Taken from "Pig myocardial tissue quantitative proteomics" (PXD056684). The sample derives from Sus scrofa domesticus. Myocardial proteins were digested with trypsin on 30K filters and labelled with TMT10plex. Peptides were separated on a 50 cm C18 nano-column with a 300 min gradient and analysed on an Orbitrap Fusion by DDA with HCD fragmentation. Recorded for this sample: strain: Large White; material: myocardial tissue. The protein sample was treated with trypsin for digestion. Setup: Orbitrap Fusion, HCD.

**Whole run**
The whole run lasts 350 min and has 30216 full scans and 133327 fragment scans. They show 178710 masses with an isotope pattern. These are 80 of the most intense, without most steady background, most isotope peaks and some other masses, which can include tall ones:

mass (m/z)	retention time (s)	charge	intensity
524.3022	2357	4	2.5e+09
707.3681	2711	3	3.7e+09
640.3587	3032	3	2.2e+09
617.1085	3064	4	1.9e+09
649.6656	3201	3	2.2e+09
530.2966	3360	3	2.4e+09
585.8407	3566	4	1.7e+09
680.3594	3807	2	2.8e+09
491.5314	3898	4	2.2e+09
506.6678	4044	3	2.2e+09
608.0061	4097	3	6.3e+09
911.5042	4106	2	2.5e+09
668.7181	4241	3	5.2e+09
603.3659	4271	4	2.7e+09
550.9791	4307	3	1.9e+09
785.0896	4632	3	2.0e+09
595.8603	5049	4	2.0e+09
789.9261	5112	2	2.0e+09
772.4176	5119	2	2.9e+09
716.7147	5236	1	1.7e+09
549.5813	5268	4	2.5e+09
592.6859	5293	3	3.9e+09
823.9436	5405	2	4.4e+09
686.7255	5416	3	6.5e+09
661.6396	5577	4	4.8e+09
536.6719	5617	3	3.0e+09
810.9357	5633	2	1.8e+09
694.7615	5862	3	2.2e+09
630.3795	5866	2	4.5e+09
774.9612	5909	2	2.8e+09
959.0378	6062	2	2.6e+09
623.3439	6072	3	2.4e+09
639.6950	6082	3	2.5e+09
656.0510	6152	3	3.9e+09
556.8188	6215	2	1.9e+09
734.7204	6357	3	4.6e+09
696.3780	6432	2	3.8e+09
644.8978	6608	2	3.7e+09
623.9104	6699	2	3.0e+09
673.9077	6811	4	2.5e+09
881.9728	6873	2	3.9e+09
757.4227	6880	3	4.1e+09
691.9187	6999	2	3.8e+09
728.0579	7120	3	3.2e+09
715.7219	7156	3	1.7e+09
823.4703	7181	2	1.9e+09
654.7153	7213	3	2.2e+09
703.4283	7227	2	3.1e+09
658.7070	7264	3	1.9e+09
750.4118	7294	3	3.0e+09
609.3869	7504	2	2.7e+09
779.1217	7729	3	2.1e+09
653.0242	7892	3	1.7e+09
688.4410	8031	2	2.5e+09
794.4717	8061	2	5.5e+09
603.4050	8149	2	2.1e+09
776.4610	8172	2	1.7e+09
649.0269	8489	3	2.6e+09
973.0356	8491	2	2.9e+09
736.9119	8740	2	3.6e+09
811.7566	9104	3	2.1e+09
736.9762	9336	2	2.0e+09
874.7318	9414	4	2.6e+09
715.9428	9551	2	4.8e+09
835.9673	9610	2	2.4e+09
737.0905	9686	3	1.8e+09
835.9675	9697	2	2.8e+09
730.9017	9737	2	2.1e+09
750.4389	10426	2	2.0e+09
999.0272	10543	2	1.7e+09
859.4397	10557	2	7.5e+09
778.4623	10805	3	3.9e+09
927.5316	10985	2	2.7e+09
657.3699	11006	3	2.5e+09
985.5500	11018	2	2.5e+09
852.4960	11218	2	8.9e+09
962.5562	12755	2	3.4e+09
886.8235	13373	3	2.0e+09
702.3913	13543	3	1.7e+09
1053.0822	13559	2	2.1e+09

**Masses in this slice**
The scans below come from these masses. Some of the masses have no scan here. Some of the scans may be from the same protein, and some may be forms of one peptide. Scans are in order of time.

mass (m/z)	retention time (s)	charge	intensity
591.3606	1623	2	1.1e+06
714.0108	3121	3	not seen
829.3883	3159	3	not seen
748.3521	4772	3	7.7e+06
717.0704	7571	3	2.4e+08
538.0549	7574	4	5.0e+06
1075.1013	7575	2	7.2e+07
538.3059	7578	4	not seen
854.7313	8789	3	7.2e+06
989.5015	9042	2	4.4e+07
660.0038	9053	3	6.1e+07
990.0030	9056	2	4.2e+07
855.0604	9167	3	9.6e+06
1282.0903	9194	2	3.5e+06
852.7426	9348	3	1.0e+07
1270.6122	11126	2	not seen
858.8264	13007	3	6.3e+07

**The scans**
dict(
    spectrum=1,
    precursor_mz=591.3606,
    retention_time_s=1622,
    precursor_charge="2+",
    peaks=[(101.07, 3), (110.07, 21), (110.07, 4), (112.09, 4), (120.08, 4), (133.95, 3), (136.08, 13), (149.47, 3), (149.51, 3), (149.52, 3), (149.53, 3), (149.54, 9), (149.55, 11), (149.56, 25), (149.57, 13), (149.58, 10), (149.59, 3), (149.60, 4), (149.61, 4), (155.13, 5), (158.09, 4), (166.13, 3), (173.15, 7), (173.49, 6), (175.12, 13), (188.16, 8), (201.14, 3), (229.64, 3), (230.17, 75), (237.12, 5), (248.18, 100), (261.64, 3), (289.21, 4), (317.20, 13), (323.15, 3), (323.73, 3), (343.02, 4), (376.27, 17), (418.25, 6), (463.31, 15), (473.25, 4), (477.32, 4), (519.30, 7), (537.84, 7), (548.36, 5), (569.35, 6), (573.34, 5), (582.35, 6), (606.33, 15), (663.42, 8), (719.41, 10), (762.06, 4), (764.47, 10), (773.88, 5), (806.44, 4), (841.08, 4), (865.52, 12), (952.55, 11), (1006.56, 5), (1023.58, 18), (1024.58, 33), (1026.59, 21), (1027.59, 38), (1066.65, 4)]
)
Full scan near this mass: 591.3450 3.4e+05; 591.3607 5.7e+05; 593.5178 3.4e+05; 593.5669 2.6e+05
Proposed peptide: [TMT6plex]-STTSISK[TMT6plex]
Posterior probability: 99%
Close rivals: -
Protein: LIM domain binding 3 (A0A4X1VGV3)
Ions assigned: 230.17: intact tag; 289.21: a1; 317.20: b1; 376.27: y1; 418.25: b2; 463.31: y2; 519.30: b3; 582.35: precursor-H2O^2; 606.33: b4; 663.42: y4; 719.41: b5; 764.47: y5; 806.44: b6; 865.52: y6

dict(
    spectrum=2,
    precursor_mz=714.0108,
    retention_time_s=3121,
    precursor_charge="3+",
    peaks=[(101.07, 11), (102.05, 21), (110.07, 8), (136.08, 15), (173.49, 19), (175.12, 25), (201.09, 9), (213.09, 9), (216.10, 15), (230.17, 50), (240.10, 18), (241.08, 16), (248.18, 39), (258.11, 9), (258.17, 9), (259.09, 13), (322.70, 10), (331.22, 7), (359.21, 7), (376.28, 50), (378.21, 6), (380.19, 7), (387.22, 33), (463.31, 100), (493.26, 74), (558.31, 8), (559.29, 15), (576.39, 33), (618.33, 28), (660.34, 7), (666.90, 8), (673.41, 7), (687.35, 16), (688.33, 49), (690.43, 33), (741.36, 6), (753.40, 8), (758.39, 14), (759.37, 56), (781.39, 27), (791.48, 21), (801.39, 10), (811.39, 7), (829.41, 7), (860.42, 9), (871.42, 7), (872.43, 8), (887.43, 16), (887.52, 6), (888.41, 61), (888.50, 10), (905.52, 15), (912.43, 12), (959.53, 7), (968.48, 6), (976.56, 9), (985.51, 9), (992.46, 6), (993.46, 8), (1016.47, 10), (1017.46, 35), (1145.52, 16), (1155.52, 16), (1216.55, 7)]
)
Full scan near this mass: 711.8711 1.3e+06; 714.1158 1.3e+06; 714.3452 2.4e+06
Proposed peptide: [TMT6plex]-TGTEYMQDPDEEALRR
Posterior probability: 99%
Close rivals: -
Protein: LIM domain binding 3 (A0A4X1VGV3)
Ions assigned: 101.07: immonium Q; 102.05: immonium E; 136.08: immonium Y; 175.12: y1; 230.17: intact tag; 258.17: y4^2; 322.70: y5^2; 331.22: b1; 378.21: y6-H2O^2; 387.22: y6^2; 493.26: y8^2; 618.33: b4; 753.40: a5; 781.39: b5; 871.42: y7-NH3; 912.43: b6; 968.48: y8-NH3; 985.51: y8; 1155.52: b8

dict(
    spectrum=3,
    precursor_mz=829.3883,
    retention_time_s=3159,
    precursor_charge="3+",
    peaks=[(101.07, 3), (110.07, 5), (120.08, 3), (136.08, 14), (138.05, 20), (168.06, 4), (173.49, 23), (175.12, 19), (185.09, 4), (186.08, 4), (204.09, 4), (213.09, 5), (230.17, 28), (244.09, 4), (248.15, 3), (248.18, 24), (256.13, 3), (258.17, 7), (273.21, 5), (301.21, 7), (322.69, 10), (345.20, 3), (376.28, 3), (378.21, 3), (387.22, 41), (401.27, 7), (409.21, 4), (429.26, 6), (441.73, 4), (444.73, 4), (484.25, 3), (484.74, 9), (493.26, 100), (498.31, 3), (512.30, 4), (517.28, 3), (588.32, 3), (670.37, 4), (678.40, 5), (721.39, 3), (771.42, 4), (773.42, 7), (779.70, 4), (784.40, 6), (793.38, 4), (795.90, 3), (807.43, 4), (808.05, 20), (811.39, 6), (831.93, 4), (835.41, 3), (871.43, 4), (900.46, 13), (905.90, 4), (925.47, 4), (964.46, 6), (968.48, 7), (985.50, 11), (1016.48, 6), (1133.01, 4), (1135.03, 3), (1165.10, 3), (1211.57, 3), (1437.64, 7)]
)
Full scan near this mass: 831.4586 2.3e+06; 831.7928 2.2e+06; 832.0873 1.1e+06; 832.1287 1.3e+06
Relative to scan 2, this peptide measures about 346.13 Da heavier. Shared peaks include that scan's y1, y4^2, y5^2, y6^2, y8 and y8^2. Shifted by that mass: that scan's b4 to 964.46 (b7 here).
Proposed peptide: [TMT6plex]-AQM[Oxidation]TGTEYMQDPDEEALRR
Posterior probability: 98%
Close rivals: -
Protein: LIM domain binding 3 (A0A4X1VGV3)
Ions assigned: 101.07: immonium Q; 136.08: immonium Y; 175.12: y1; 185.09: int DP-CO; 213.09: int DP; 230.17: intact tag; 244.09: int QD; 258.17: y4^2; 273.21: a1; 301.21: b1; 322.69: y5^2; 378.21: y6-H2O^2; 387.22: y6^2; 401.27: a2; 429.26: b2; 444.73: y7^2; 484.25: y8-H2O^2; 484.74: y8-NH3^2; 493.26: y8^2; 498.31: y4-NH3; 512.30: b3-CH4SO; 670.37: b5-CH4SO; 771.42: b6-CH4SO; 773.42: y6; 808.05: precursor-CH4SO^3; 835.41: b6; 871.43: y7-NH3; 900.46: b7-CH4SO; 964.46: b7; 968.48: y8-NH3; 985.50: y8; 1211.57: y10-NH3; 1437.64: b11-CH4SO

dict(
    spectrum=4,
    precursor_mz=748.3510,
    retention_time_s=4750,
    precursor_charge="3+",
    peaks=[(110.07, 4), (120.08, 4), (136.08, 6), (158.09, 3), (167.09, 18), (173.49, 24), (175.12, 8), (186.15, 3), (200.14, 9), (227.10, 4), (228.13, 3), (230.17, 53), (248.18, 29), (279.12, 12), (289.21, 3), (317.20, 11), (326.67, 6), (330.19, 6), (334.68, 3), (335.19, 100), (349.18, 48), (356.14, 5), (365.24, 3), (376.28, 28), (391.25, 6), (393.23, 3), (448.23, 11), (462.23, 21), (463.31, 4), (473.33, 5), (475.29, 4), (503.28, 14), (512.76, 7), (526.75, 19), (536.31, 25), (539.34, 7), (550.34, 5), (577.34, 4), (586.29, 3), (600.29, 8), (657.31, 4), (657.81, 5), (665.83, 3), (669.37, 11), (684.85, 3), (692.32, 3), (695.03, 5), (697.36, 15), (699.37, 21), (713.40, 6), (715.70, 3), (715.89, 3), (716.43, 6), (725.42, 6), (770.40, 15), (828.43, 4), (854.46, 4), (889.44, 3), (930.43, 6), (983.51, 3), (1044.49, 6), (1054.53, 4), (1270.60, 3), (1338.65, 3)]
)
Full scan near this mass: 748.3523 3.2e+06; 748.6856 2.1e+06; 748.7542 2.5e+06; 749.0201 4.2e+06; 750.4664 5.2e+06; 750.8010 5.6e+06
Proposed peptide: [TMT6plex]-SWH[Carbamidomethyl]PEEFNC[Carbamidomethyl]AYC[Carbamidomethyl]K[TMT6plex]
Posterior probability: 90%
Close rivals: -
Protein: LIM domain binding 3 (A0A4X1VGV3)
Ions assigned: 110.07: immonium H; 120.08: immonium F; 136.08: immonium Y; 227.10: int PE; 230.17: intact tag; 289.21: a1; 317.20: b1; 349.18: b3^2; 356.14: int PEE; 376.28: y1; 462.23: b5^2; 475.29: a2; 503.28: b2; 526.75: b6^2; 536.31: y2; 600.29: b7^2; 657.31: b8^2; 657.81: b8^2+i; 669.37: a3; 697.36: b3; 699.37: y3; 770.40: y4; 930.43: y5; 1044.49: y6

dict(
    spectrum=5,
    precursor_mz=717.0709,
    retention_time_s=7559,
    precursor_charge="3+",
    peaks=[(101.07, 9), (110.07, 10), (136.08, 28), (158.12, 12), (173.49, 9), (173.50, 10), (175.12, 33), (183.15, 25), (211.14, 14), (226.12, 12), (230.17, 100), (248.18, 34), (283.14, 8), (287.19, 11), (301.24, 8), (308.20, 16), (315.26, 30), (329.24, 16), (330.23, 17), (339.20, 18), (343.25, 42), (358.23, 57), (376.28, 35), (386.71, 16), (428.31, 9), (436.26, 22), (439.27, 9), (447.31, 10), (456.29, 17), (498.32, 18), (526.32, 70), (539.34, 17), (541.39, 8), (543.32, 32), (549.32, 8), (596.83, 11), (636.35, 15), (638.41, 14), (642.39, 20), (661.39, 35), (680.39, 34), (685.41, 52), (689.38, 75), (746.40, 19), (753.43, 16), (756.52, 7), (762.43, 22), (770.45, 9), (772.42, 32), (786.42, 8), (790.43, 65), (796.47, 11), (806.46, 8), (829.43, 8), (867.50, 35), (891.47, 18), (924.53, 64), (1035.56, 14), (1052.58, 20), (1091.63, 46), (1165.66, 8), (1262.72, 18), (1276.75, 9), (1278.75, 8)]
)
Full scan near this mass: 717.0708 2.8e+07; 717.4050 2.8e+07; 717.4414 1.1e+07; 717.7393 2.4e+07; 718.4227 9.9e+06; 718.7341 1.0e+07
Proposed peptide: [TMT6plex]-GAPAYTPPLQGPQVSPLAR
Posterior probability: 99%
Close rivals: -
Protein: LIM domain binding 3 (A0A4X1VGV3)
Ions assigned: 101.07: immonium Q; 136.08: immonium Y; 175.12: y1; 183.15: int PL-CO; 211.14: int PL; 226.12: int PQ; 230.17: intact tag; 283.14: int QGP; 287.19: b1; 308.20: int PPL; 330.23: a2; 339.20: int PLQ; 358.23: b2; 436.26: int PPLQ; 439.27: y4-NH3; 456.29: y4; 498.32: a4; 526.32: b4; 543.32: y5; 642.39: y6; 661.39: a5; 680.39: y13^2; 689.38: b5; 753.43: y7-NH3; 762.43: a6; 770.45: y7; 772.42: b6-H2O; 790.43: b6; 867.50: y8; 924.53: y9; 1035.56: y10-NH3; 1052.58: y10; 1165.66: y11; 1262.72: y12

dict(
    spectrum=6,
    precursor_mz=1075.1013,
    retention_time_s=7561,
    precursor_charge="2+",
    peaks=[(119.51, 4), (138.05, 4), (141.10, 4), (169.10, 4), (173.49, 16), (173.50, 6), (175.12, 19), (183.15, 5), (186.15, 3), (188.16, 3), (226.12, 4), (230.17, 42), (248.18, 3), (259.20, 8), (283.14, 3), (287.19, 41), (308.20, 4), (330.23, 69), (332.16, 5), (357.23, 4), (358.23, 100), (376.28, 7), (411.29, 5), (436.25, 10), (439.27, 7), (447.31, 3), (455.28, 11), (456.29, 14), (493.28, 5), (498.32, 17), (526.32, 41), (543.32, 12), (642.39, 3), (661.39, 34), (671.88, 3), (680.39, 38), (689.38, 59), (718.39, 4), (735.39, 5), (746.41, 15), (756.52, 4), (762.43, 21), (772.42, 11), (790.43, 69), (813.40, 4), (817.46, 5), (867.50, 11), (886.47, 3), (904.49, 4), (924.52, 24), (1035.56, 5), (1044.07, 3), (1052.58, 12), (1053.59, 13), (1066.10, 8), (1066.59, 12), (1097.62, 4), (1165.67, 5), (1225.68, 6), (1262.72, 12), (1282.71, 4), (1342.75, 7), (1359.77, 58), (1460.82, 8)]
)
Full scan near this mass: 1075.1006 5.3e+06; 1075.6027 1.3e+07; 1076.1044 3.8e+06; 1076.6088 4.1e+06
The same neutral mass as scan 5, in a different charge state and at about the same time. The peaks in common include that scan's y5, y6, y8, y9, y10, y11, y12 and y13^2.
Proposed peptide: [TMT6plex]-GAPAYTPPLQGPQVSPLAR
Posterior probability: 99%
Close rivals: -
Protein: LIM domain binding 3 (A0A4X1VGV3)
Ions assigned: 141.10: int AP-CO; 169.10: int AP; 175.12: y1; 226.12: int PQ; 230.17: intact tag; 259.20: a1; 283.14: int QGP; 287.19: b1; 308.20: int PPL; 330.23: a2; 332.16: int PAY; 358.23: b2; 436.25: int PPLQ; 439.27: y4-NH3; 455.28: b3; 456.29: y4; 493.28: int PPLQG; 498.32: a4; 526.32: b4; 543.32: y5; 642.39: y6; 661.39: a5; 671.88: y13-NH3^2; 680.39: y13^2; 689.38: b5; 762.43: a6; 772.42: b6-H2O; 790.43: b6; 867.50: y8; 924.52: y9; 1035.56: y10-NH3; 1052.58: y10; 1053.59: y10+i; 1066.10: precursor-H2O^2; 1066.59: precursor-NH3^2; 1097.62: b9; 1165.67: y11; 1225.68: b10; 1262.72: y12; 1282.71: b11; 1342.75: y13-NH3; 1359.77: y13; 1460.82: y14

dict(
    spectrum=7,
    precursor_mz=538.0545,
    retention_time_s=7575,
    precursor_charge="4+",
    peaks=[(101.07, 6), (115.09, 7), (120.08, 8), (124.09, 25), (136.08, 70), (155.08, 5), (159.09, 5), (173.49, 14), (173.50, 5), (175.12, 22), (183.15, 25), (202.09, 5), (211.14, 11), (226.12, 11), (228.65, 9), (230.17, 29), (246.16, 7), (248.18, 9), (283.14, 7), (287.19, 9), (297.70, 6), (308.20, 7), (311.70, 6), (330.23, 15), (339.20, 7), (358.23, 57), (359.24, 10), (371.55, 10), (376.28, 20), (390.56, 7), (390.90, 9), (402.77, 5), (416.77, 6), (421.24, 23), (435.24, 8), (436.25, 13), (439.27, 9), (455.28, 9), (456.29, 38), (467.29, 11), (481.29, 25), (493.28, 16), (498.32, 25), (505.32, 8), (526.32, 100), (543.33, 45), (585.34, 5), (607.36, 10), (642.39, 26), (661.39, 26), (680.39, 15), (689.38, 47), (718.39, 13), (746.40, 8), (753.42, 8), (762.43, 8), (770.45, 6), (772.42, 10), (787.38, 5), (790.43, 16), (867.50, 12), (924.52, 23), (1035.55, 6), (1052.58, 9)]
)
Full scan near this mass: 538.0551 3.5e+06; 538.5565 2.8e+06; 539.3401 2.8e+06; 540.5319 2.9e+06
The same neutral mass as scan 6, in a different charge state and at about the same time. The peaks in common include scan 6's y1, y4, y5, y6, y8, y9, y10 and y13^2.
Proposed peptide: [TMT6plex]-GAPAYTPPLQGPQVSPLAR
Posterior probability: 99%
Close rivals: -
Protein: LIM domain binding 3 (A0A4X1VGV3)
Ions assigned: 101.07: immonium Q; 136.08: immonium Y; 155.08: int GP; 175.12: y1; 183.15: int PL-CO; 211.14: int PL; 226.12: int PQ; 228.65: y4^2; 230.17: intact tag; 246.16: y2; 283.14: int QGP; 287.19: b1; 308.20: int PPL; 330.23: a2; 339.20: int PLQ; 358.23: b2; 359.24: y3; 436.25: int PPLQ; 439.27: y4-NH3; 455.28: b3; 456.29: y4; 493.28: int PPLQG; 498.32: a4; 526.32: b4; 543.33: y5; 642.39: y6; 661.39: a5; 680.39: y13^2; 689.38: b5; 753.42: y7-NH3; 762.43: a6; 770.45: y7; 772.42: b6-H2O; 790.43: b6; 867.50: y8; 924.52: y9; 1035.55: y10-NH3; 1052.58: y10

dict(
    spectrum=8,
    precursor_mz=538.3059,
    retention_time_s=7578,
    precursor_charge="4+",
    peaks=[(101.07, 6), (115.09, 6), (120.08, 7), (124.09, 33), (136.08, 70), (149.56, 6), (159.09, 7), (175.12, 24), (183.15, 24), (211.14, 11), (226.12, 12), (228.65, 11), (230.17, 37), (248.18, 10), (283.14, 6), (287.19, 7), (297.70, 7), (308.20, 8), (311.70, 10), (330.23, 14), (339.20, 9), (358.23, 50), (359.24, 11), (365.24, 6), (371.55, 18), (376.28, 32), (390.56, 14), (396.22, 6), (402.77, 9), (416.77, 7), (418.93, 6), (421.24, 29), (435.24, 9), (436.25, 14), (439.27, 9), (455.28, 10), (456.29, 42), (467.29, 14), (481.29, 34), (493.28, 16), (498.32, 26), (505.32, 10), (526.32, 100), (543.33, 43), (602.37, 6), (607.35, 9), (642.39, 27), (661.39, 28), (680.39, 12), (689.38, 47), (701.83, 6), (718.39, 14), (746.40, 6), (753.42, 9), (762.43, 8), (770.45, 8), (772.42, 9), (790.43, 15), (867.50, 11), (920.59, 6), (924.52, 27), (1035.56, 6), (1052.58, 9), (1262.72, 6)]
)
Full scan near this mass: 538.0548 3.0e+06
Proposed peptide: [TMT6plex]-GAPAYTPPLQGPQVSPLAR selected as M+1
Posterior probability: 99%
Close rivals: -
Protein: LIM domain binding 3 (A0A4X1VGV3)
Ions assigned: 101.07: immonium Q; 136.08: immonium Y; 175.12: y1; 183.15: int PL-CO; 211.14: int PL; 226.12: int PQ; 228.65: y4^2; 230.17: intact tag; 283.14: int QGP; 287.19: b1; 308.20: int PPL; 330.23: a2; 339.20: int PLQ; 358.23: b2; 359.24: y3; 396.22: int PLQG; 436.25: int PPLQ; 439.27: y4-NH3; 455.28: b3; 456.29: y4; 493.28: int PPLQG; 498.32: a4; 526.32: b4; 543.33: y5; 642.39: y6; 661.39: a5; 680.39: y13^2; 689.38: b5; 753.42: y7-NH3; 762.43: a6; 770.45: y7; 772.42: b6-H2O; 790.43: b6; 867.50: y8; 924.52: y9; 1035.56: y10-NH3; 1052.58: y10; 1262.72: y12

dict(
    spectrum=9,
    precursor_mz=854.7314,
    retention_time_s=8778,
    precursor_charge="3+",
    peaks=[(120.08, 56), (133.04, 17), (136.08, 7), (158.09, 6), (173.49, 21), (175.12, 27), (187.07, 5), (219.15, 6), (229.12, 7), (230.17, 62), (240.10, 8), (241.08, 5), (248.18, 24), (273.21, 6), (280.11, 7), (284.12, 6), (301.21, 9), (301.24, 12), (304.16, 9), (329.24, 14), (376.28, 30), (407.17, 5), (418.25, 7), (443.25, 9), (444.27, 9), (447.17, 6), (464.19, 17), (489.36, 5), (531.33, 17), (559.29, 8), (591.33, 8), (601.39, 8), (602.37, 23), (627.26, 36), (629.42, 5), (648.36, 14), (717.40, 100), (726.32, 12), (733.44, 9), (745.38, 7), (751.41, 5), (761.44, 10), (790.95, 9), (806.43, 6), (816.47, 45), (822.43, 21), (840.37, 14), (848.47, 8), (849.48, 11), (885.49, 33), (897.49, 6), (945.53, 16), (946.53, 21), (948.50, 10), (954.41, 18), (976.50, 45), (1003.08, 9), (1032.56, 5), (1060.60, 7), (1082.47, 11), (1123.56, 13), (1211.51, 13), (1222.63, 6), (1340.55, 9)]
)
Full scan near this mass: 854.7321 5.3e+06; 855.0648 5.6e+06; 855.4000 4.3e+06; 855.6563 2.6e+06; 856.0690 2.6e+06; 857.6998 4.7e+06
Proposed peptide: [TMT6plex]-TSLADVC[Carbamidomethyl]FVEEQNNVYC[Carbamidomethyl]ER
Posterior probability: 99%
Close rivals: -
Protein: LIM domain binding 3 (A0A4X1VGV3)
Ions assigned: 120.08: immonium F; 133.04: immonium C(cam); 136.08: immonium Y; 158.09: y1-NH3; 175.12: y1; 187.07: int AD; 229.12: int VE; 230.17: intact tag; 304.16: y2; 407.17: int VC[Carbamidomethyl]F; 418.25: b2; 447.17: y3-NH3; 464.19: y3; 531.33: b3; 602.37: b4; 627.26: y4; 717.40: b5; 726.32: y5; 816.47: b6; 840.37: y6; 948.50: a7; 954.41: y7; 976.50: b7; 1082.47: y8; 1123.56: b8; 1211.51: y9; 1222.63: b9; 1340.55: y10

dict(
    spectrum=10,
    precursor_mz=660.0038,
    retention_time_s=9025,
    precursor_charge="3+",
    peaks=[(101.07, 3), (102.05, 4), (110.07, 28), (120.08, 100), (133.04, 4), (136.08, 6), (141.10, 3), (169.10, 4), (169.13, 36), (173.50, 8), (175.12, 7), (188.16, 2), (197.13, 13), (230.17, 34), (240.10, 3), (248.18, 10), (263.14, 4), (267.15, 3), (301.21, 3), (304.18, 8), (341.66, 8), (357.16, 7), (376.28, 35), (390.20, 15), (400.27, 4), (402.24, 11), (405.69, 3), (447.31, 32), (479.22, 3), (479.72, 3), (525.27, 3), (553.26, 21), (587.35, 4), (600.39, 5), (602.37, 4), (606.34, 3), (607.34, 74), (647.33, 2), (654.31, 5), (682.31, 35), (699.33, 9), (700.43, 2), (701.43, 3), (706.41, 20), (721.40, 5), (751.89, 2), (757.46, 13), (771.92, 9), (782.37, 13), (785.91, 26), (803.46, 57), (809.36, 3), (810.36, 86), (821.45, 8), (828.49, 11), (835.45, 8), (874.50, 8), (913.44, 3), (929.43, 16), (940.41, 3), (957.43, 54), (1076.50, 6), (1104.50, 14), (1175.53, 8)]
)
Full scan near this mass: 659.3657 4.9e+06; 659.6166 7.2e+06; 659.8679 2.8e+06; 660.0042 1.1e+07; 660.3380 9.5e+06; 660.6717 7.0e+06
Proposed peptide: [TMT6plex]-C[Carbamidomethyl]YEQFFAPVC[Carbamidomethyl]AK[TMT6plex]
Posterior probability: 99%
Close rivals: -
Protein: LIM domain binding 3 (A0A4X1VGV3)
Ions assigned: 101.07: immonium Q; 102.05: immonium E; 120.08: immonium F; 133.04: immonium C(cam); 136.08: immonium Y; 141.10: int AP-CO; 169.10: int AP; 169.13: int PV-CO; 197.13: int PV; 230.17: intact tag; 304.18: y3^2; 357.16: int PVC[Carbamidomethyl]; 376.28: y1; 390.20: b1; 402.24: y5^2; 447.31: y2; 525.27: a2; 553.26: b2; 607.34: y3; 654.31: a3; 682.31: b3; 706.41: y4; 782.37: a4; 803.46: y5; 810.36: b4; 874.50: y6; 929.43: a5; 940.41: b5-NH3; 957.43: b5; 1076.50: a6; 1104.50: b6; 1175.53: b7
Apparently also in the isolation window: [TMT6plex]-AVLSAEQLRDEEVHAGLGELLR (4+, m/z 659.37): 175.12: y1; 400.27: b2; 587.35: y5; 600.39: b4; 700.43: y6; 757.46: y7; 828.49: y8

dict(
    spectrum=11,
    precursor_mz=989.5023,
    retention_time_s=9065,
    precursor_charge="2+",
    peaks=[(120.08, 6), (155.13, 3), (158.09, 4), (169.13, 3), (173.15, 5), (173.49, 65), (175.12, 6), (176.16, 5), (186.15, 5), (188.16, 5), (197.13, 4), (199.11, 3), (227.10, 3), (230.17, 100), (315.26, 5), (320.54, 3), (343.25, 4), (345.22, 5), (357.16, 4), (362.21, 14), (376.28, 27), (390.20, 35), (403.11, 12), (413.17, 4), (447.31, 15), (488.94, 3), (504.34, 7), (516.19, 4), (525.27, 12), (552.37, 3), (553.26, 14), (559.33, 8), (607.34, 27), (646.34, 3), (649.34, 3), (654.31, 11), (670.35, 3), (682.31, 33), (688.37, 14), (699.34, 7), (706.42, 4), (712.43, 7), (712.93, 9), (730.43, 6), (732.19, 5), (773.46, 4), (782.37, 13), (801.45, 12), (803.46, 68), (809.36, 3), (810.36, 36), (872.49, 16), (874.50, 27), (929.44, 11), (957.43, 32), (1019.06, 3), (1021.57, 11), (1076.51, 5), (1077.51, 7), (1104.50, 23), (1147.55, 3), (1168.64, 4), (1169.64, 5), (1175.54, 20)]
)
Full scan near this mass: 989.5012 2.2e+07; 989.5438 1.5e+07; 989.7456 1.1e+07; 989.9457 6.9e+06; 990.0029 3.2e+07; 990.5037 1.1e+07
Same neutral mass as scan 10, at another charge. Shared peaks include that scan's b6, b7, y1, y2, y3, y4, y5 and y6.
Proposed peptide: [TMT6plex]-C[Carbamidomethyl]YEQFFAPVC[Carbamidomethyl]AK[TMT6plex]
Posterior probability: 99%
Close rivals: -
Protein: LIM domain binding 3 (A0A4X1VGV3)
Ions assigned: 120.08: immonium F; 169.13: int PV-CO; 197.13: int PV; 230.17: intact tag; 357.16: int PVC[Carbamidomethyl]; 362.21: a1; 376.28: y1; 390.20: b1; 447.31: y2; 525.27: a2; 553.26: b2; 607.34: y3; 654.31: a3; 682.31: b3; 706.42: y4; 782.37: a4; 803.46: y5; 810.36: b4; 874.50: y6; 929.44: a5; 957.43: b5; 1021.57: y7; 1076.51: a6; 1104.50: b6; 1147.55: a7; 1168.64: y8; 1169.64: y8+i; 1175.54: b7
Apparently also in the isolation window: [TMT6plex]-LTDELAPPK[TMT6plex]PPLPEGEVPPPRPPPPEEK[TMT6plex]DEEFPEQK[TMT6plex] (5+, m/z 989.34): 504.34: y2; 559.33: b3; 688.37: b4; 730.43: y4; 801.45: b5; 872.49: b6

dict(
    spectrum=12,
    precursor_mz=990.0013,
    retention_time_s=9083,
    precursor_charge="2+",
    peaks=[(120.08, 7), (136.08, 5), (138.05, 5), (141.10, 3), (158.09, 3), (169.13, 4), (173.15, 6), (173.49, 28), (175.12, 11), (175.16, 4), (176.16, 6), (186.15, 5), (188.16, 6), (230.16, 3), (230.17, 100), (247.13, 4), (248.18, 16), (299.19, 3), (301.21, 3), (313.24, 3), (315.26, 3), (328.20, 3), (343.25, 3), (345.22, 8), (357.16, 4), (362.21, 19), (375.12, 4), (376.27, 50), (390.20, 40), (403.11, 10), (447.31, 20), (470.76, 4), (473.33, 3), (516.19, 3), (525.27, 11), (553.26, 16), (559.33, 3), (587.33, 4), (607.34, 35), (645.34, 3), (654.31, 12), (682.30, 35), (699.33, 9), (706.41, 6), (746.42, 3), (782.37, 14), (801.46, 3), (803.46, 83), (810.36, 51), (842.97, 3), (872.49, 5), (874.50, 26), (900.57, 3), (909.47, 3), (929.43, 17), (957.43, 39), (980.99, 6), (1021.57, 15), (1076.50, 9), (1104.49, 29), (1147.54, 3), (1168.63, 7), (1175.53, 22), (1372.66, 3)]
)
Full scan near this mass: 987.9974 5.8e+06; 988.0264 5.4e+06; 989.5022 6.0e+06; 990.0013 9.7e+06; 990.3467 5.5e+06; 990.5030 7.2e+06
Proposed peptide: [TMT6plex]-C[Carbamidomethyl]YEQFFAPVC[Carbamidomethyl]AK[TMT6plex] selected as M+1
Posterior probability: 99%
Close rivals: -
Protein: LIM domain binding 3 (A0A4X1VGV3)
Ions assigned: 120.08: immonium F; 136.08: immonium Y; 230.17: intact tag; 357.16: int PVC[Carbamidomethyl]; 362.21: a1; 376.27: y1; 390.20: b1; 447.31: y2; 525.27: a2; 553.26: b2; 607.34: y3; 654.31: a3; 682.30: b3; 706.41: y4; 782.37: a4; 803.46: y5; 810.36: b4; 874.50: y6; 929.43: a5; 957.43: b5; 980.99: precursor-NH3^2; 1021.57: y7; 1076.50: a6; 1104.49: b6; 1147.54: a7; 1168.63: y8; 1175.53: b7

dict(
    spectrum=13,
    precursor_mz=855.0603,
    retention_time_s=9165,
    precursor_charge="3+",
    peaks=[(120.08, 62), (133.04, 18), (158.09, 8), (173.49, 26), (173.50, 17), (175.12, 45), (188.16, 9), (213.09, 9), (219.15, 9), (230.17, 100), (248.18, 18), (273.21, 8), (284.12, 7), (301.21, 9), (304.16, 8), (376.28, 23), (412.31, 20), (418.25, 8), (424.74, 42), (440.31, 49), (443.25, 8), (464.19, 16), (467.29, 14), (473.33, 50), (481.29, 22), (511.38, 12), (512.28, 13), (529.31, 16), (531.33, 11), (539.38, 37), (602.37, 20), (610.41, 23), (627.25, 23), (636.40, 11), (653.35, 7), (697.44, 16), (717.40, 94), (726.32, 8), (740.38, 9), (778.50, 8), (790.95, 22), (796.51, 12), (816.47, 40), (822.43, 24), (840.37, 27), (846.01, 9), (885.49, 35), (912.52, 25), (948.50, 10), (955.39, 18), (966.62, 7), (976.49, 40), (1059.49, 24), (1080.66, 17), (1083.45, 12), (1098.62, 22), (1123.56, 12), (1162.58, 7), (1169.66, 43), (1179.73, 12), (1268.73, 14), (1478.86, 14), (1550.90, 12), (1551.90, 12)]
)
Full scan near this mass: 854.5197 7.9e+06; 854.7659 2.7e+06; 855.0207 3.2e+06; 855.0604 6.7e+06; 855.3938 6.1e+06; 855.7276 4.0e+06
Relative to scan 9, the neutral mass is about 0.99 Da heavier. Recurring here: scan 9's b7, b8, y1, y2, y3, y4, y5 and y6. Moved by the same mass: that scan's y7 to 955.39, y8 to 1083.45.
Proposed peptide: [TMT6plex]-TSLADVC[Carbamidomethyl]FVEEQN[Deamidated]NVYC[Carbamidomethyl]ER
Posterior probability: 95%
Close rivals: -
Protein: LIM domain binding 3 (A0A4X1VGV3)
Ions assigned: 120.08: immonium F; 133.04: immonium C(cam); 158.09: y1-NH3; 175.12: y1; 230.17: intact tag; 304.16: y2; 418.25: b2; 464.19: y3; 531.33: b3; 602.37: b4; 627.25: y4; 717.40: b5; 726.32: y5; 816.47: b6; 840.37: y6; 948.50: a7; 955.39: y7; 976.49: b7; 1083.45: y8; 1123.56: b8

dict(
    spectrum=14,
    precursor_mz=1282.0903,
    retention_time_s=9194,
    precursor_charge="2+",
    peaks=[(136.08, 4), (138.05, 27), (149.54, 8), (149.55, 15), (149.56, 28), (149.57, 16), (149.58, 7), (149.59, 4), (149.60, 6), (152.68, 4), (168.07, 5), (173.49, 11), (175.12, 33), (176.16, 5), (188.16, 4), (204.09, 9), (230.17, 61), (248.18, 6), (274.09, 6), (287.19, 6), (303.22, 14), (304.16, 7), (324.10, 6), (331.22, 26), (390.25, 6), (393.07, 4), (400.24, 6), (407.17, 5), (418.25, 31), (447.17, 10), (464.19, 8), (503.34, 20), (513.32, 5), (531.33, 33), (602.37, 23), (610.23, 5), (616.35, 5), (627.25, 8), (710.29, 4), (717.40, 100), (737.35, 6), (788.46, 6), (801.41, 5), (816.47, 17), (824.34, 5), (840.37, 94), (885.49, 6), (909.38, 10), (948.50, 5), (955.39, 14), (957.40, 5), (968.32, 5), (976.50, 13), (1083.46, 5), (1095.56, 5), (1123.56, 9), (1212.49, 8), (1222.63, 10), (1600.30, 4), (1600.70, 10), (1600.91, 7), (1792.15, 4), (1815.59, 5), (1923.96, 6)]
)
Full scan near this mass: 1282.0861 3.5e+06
Same neutral mass as scan 13, at another charge and at about the same time. Recurring here: that scan's b8, y1, y2, y3, y4, y6, y7 and y8.
Proposed peptide: [TMT6plex]-TSLADVC[Carbamidomethyl]FVEEQN[Deamidated]NVYC[Carbamidomethyl]ER
Posterior probability: 98%
Close rivals: -
Protein: LIM domain binding 3 (A0A4X1VGV3)
Ions assigned: 136.08: immonium Y; 175.12: y1; 230.17: intact tag; 303.22: a1; 304.16: y2; 324.10: int YC[Carbamidomethyl]; 331.22: b1; 390.25: a2; 400.24: b2-H2O; 407.17: int VC[Carbamidomethyl]F; 418.25: b2; 447.17: y3-NH3; 464.19: y3; 503.34: a3; 513.32: b3-H2O; 531.33: b3; 602.37: b4; 610.23: y4-NH3; 627.25: y4; 717.40: b5; 816.47: b6; 840.37: y6; 948.50: a7; 955.39: y7; 976.50: b7; 1083.46: y8; 1095.56: a8; 1123.56: b8; 1212.49: y9; 1222.63: b9

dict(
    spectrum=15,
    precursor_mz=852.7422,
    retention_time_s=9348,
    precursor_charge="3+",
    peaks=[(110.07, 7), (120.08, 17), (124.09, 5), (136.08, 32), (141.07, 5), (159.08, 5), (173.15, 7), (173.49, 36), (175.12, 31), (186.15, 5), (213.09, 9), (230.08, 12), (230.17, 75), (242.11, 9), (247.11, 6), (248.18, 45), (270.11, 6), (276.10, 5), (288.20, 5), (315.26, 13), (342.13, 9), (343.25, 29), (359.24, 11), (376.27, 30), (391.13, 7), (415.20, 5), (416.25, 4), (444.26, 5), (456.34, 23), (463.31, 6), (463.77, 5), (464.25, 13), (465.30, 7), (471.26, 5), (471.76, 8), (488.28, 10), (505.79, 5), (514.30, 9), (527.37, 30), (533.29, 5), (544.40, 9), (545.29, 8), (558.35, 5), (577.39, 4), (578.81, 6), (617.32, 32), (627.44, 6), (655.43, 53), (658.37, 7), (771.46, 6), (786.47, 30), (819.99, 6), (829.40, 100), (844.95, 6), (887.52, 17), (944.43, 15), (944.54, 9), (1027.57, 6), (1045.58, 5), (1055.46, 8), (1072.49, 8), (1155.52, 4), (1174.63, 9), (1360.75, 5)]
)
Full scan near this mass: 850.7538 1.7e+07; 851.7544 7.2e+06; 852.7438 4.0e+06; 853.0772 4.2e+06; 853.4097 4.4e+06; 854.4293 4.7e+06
Proposed peptide: [TMT6plex]-ILAQMTGTEYM[Oxidation]QDPDEEALR
Posterior probability: 99%
Close rivals: -
Protein: LIM domain binding 3 (A0A4X1VGV3)
Ions assigned: 136.08: immonium Y; 141.07: int TG-H2O; 159.08: int TG; 175.12: y1; 213.09: int DP; 230.17: intact tag; 276.10: int M[Oxidation]Q; 288.20: y2; 315.26: a1; 342.13: int PDE; 343.25: b1; 359.24: y3; 391.13: int M[Oxidation]QD; 415.20: y7^2; 456.34: b2; 471.26: y4-NH3; 488.28: y4; 527.37: b3; 617.32: y5; 627.44: a4; 655.43: b4; 786.47: b5; 829.40: y7; 887.52: b6; 944.43: y8; 944.54: b7; 1027.57: b8-H2O; 1055.46: y9-NH3; 1072.49: y9; 1155.52: y10-CH4SO; 1174.63: b9

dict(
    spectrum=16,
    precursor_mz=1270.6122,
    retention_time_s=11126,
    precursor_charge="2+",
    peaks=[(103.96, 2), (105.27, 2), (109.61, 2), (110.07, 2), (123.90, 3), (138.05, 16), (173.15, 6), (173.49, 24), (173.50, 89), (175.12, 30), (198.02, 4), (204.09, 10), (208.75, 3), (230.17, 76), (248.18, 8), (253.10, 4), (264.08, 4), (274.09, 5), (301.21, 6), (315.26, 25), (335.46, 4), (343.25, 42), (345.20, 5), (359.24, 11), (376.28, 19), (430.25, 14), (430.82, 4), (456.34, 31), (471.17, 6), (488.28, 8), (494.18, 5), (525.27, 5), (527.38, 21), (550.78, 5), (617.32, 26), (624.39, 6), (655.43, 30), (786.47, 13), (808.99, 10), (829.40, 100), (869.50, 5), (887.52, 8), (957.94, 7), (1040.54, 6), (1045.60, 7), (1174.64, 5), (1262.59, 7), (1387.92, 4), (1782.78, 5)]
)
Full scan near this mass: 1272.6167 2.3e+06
Relative to scan 15, this peptide measures about 15.99 Da lighter. Recurring here: that scan's b5, b6, b9, y1, y3, y4, y5 and y7.
Proposed peptide: [TMT6plex]-ILAQMTGTEYMQDPDEEALR
Posterior probability: 99%
Close rivals: -
Protein: LIM domain binding 3 (A0A4X1VGV3)
Ions assigned: 175.12: y1; 230.17: intact tag; 315.26: a1; 343.25: b1; 359.24: y3; 456.34: b2; 471.17: int PDEE; 488.28: y4; 527.38: b3; 617.32: y5; 655.43: b4; 786.47: b5; 829.40: y7; 887.52: b6; 1045.60: b8; 1174.64: b9

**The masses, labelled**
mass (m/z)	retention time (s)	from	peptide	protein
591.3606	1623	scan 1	[TMT6plex]-STTSISK[TMT6plex]	LIM domain binding 3 (A0A4X1VGV3)
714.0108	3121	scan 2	[TMT6plex]-TGTEYMQDPDEEALRR	LIM domain binding 3 (A0A4X1VGV3)
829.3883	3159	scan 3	[TMT6plex]-AQM[Oxidation]TGTEYMQDPDEEALRR	LIM domain binding 3 (A0A4X1VGV3)
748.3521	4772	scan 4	[TMT6plex]-SWH[Carbamidomethyl]PEEFNC[Carbamidomethyl]AYC[Carbamidomethyl]K[TMT6plex]	LIM domain binding 3 (A0A4X1VGV3)
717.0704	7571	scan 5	[TMT6plex]-GAPAYTPPLQGPQVSPLAR	LIM domain binding 3 (A0A4X1VGV3)
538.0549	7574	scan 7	[TMT6plex]-GAPAYTPPLQGPQVSPLAR	LIM domain binding 3 (A0A4X1VGV3)
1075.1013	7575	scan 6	[TMT6plex]-GAPAYTPPLQGPQVSPLAR	LIM domain binding 3 (A0A4X1VGV3)
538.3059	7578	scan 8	[TMT6plex]-GAPAYTPPLQGPQVSPLAR selected as M+1	LIM domain binding 3 (A0A4X1VGV3)
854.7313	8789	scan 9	[TMT6plex]-TSLADVC[Carbamidomethyl]FVEEQNNVYC[Carbamidomethyl]ER	LIM domain binding 3 (A0A4X1VGV3)
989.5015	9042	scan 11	[TMT6plex]-C[Carbamidomethyl]YEQFFAPVC[Carbamidomethyl]AK[TMT6plex]	LIM domain binding 3 (A0A4X1VGV3)
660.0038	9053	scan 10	[TMT6plex]-C[Carbamidomethyl]YEQFFAPVC[Carbamidomethyl]AK[TMT6plex]	LIM domain binding 3 (A0A4X1VGV3)
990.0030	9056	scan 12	[TMT6plex]-C[Carbamidomethyl]YEQFFAPVC[Carbamidomethyl]AK[TMT6plex] selected as M+1	LIM domain binding 3 (A0A4X1VGV3)
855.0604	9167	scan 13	[TMT6plex]-TSLADVC[Carbamidomethyl]FVEEQN[Deamidated]NVYC[Carbamidomethyl]ER	LIM domain binding 3 (A0A4X1VGV3)
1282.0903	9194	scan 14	[TMT6plex]-TSLADVC[Carbamidomethyl]FVEEQN[Deamidated]NVYC[Carbamidomethyl]ER	LIM domain binding 3 (A0A4X1VGV3)
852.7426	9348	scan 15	[TMT6plex]-ILAQMTGTEYM[Oxidation]QDPDEEALR	LIM domain binding 3 (A0A4X1VGV3)
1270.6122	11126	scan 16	[TMT6plex]-ILAQMTGTEYMQDPDEEALR	LIM domain binding 3 (A0A4X1VGV3)
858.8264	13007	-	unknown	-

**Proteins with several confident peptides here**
- Scans 1, 2, 3, 4, 5, 6, 7, 8, 9, 10, 11, 12, 13, 14, 15 and 16: 8 peptides of LIM domain binding 3 (A0A4X1VGV3). These scans cover residues 277-297, 489-495, 501-519 and 555-598 of its 713 residues.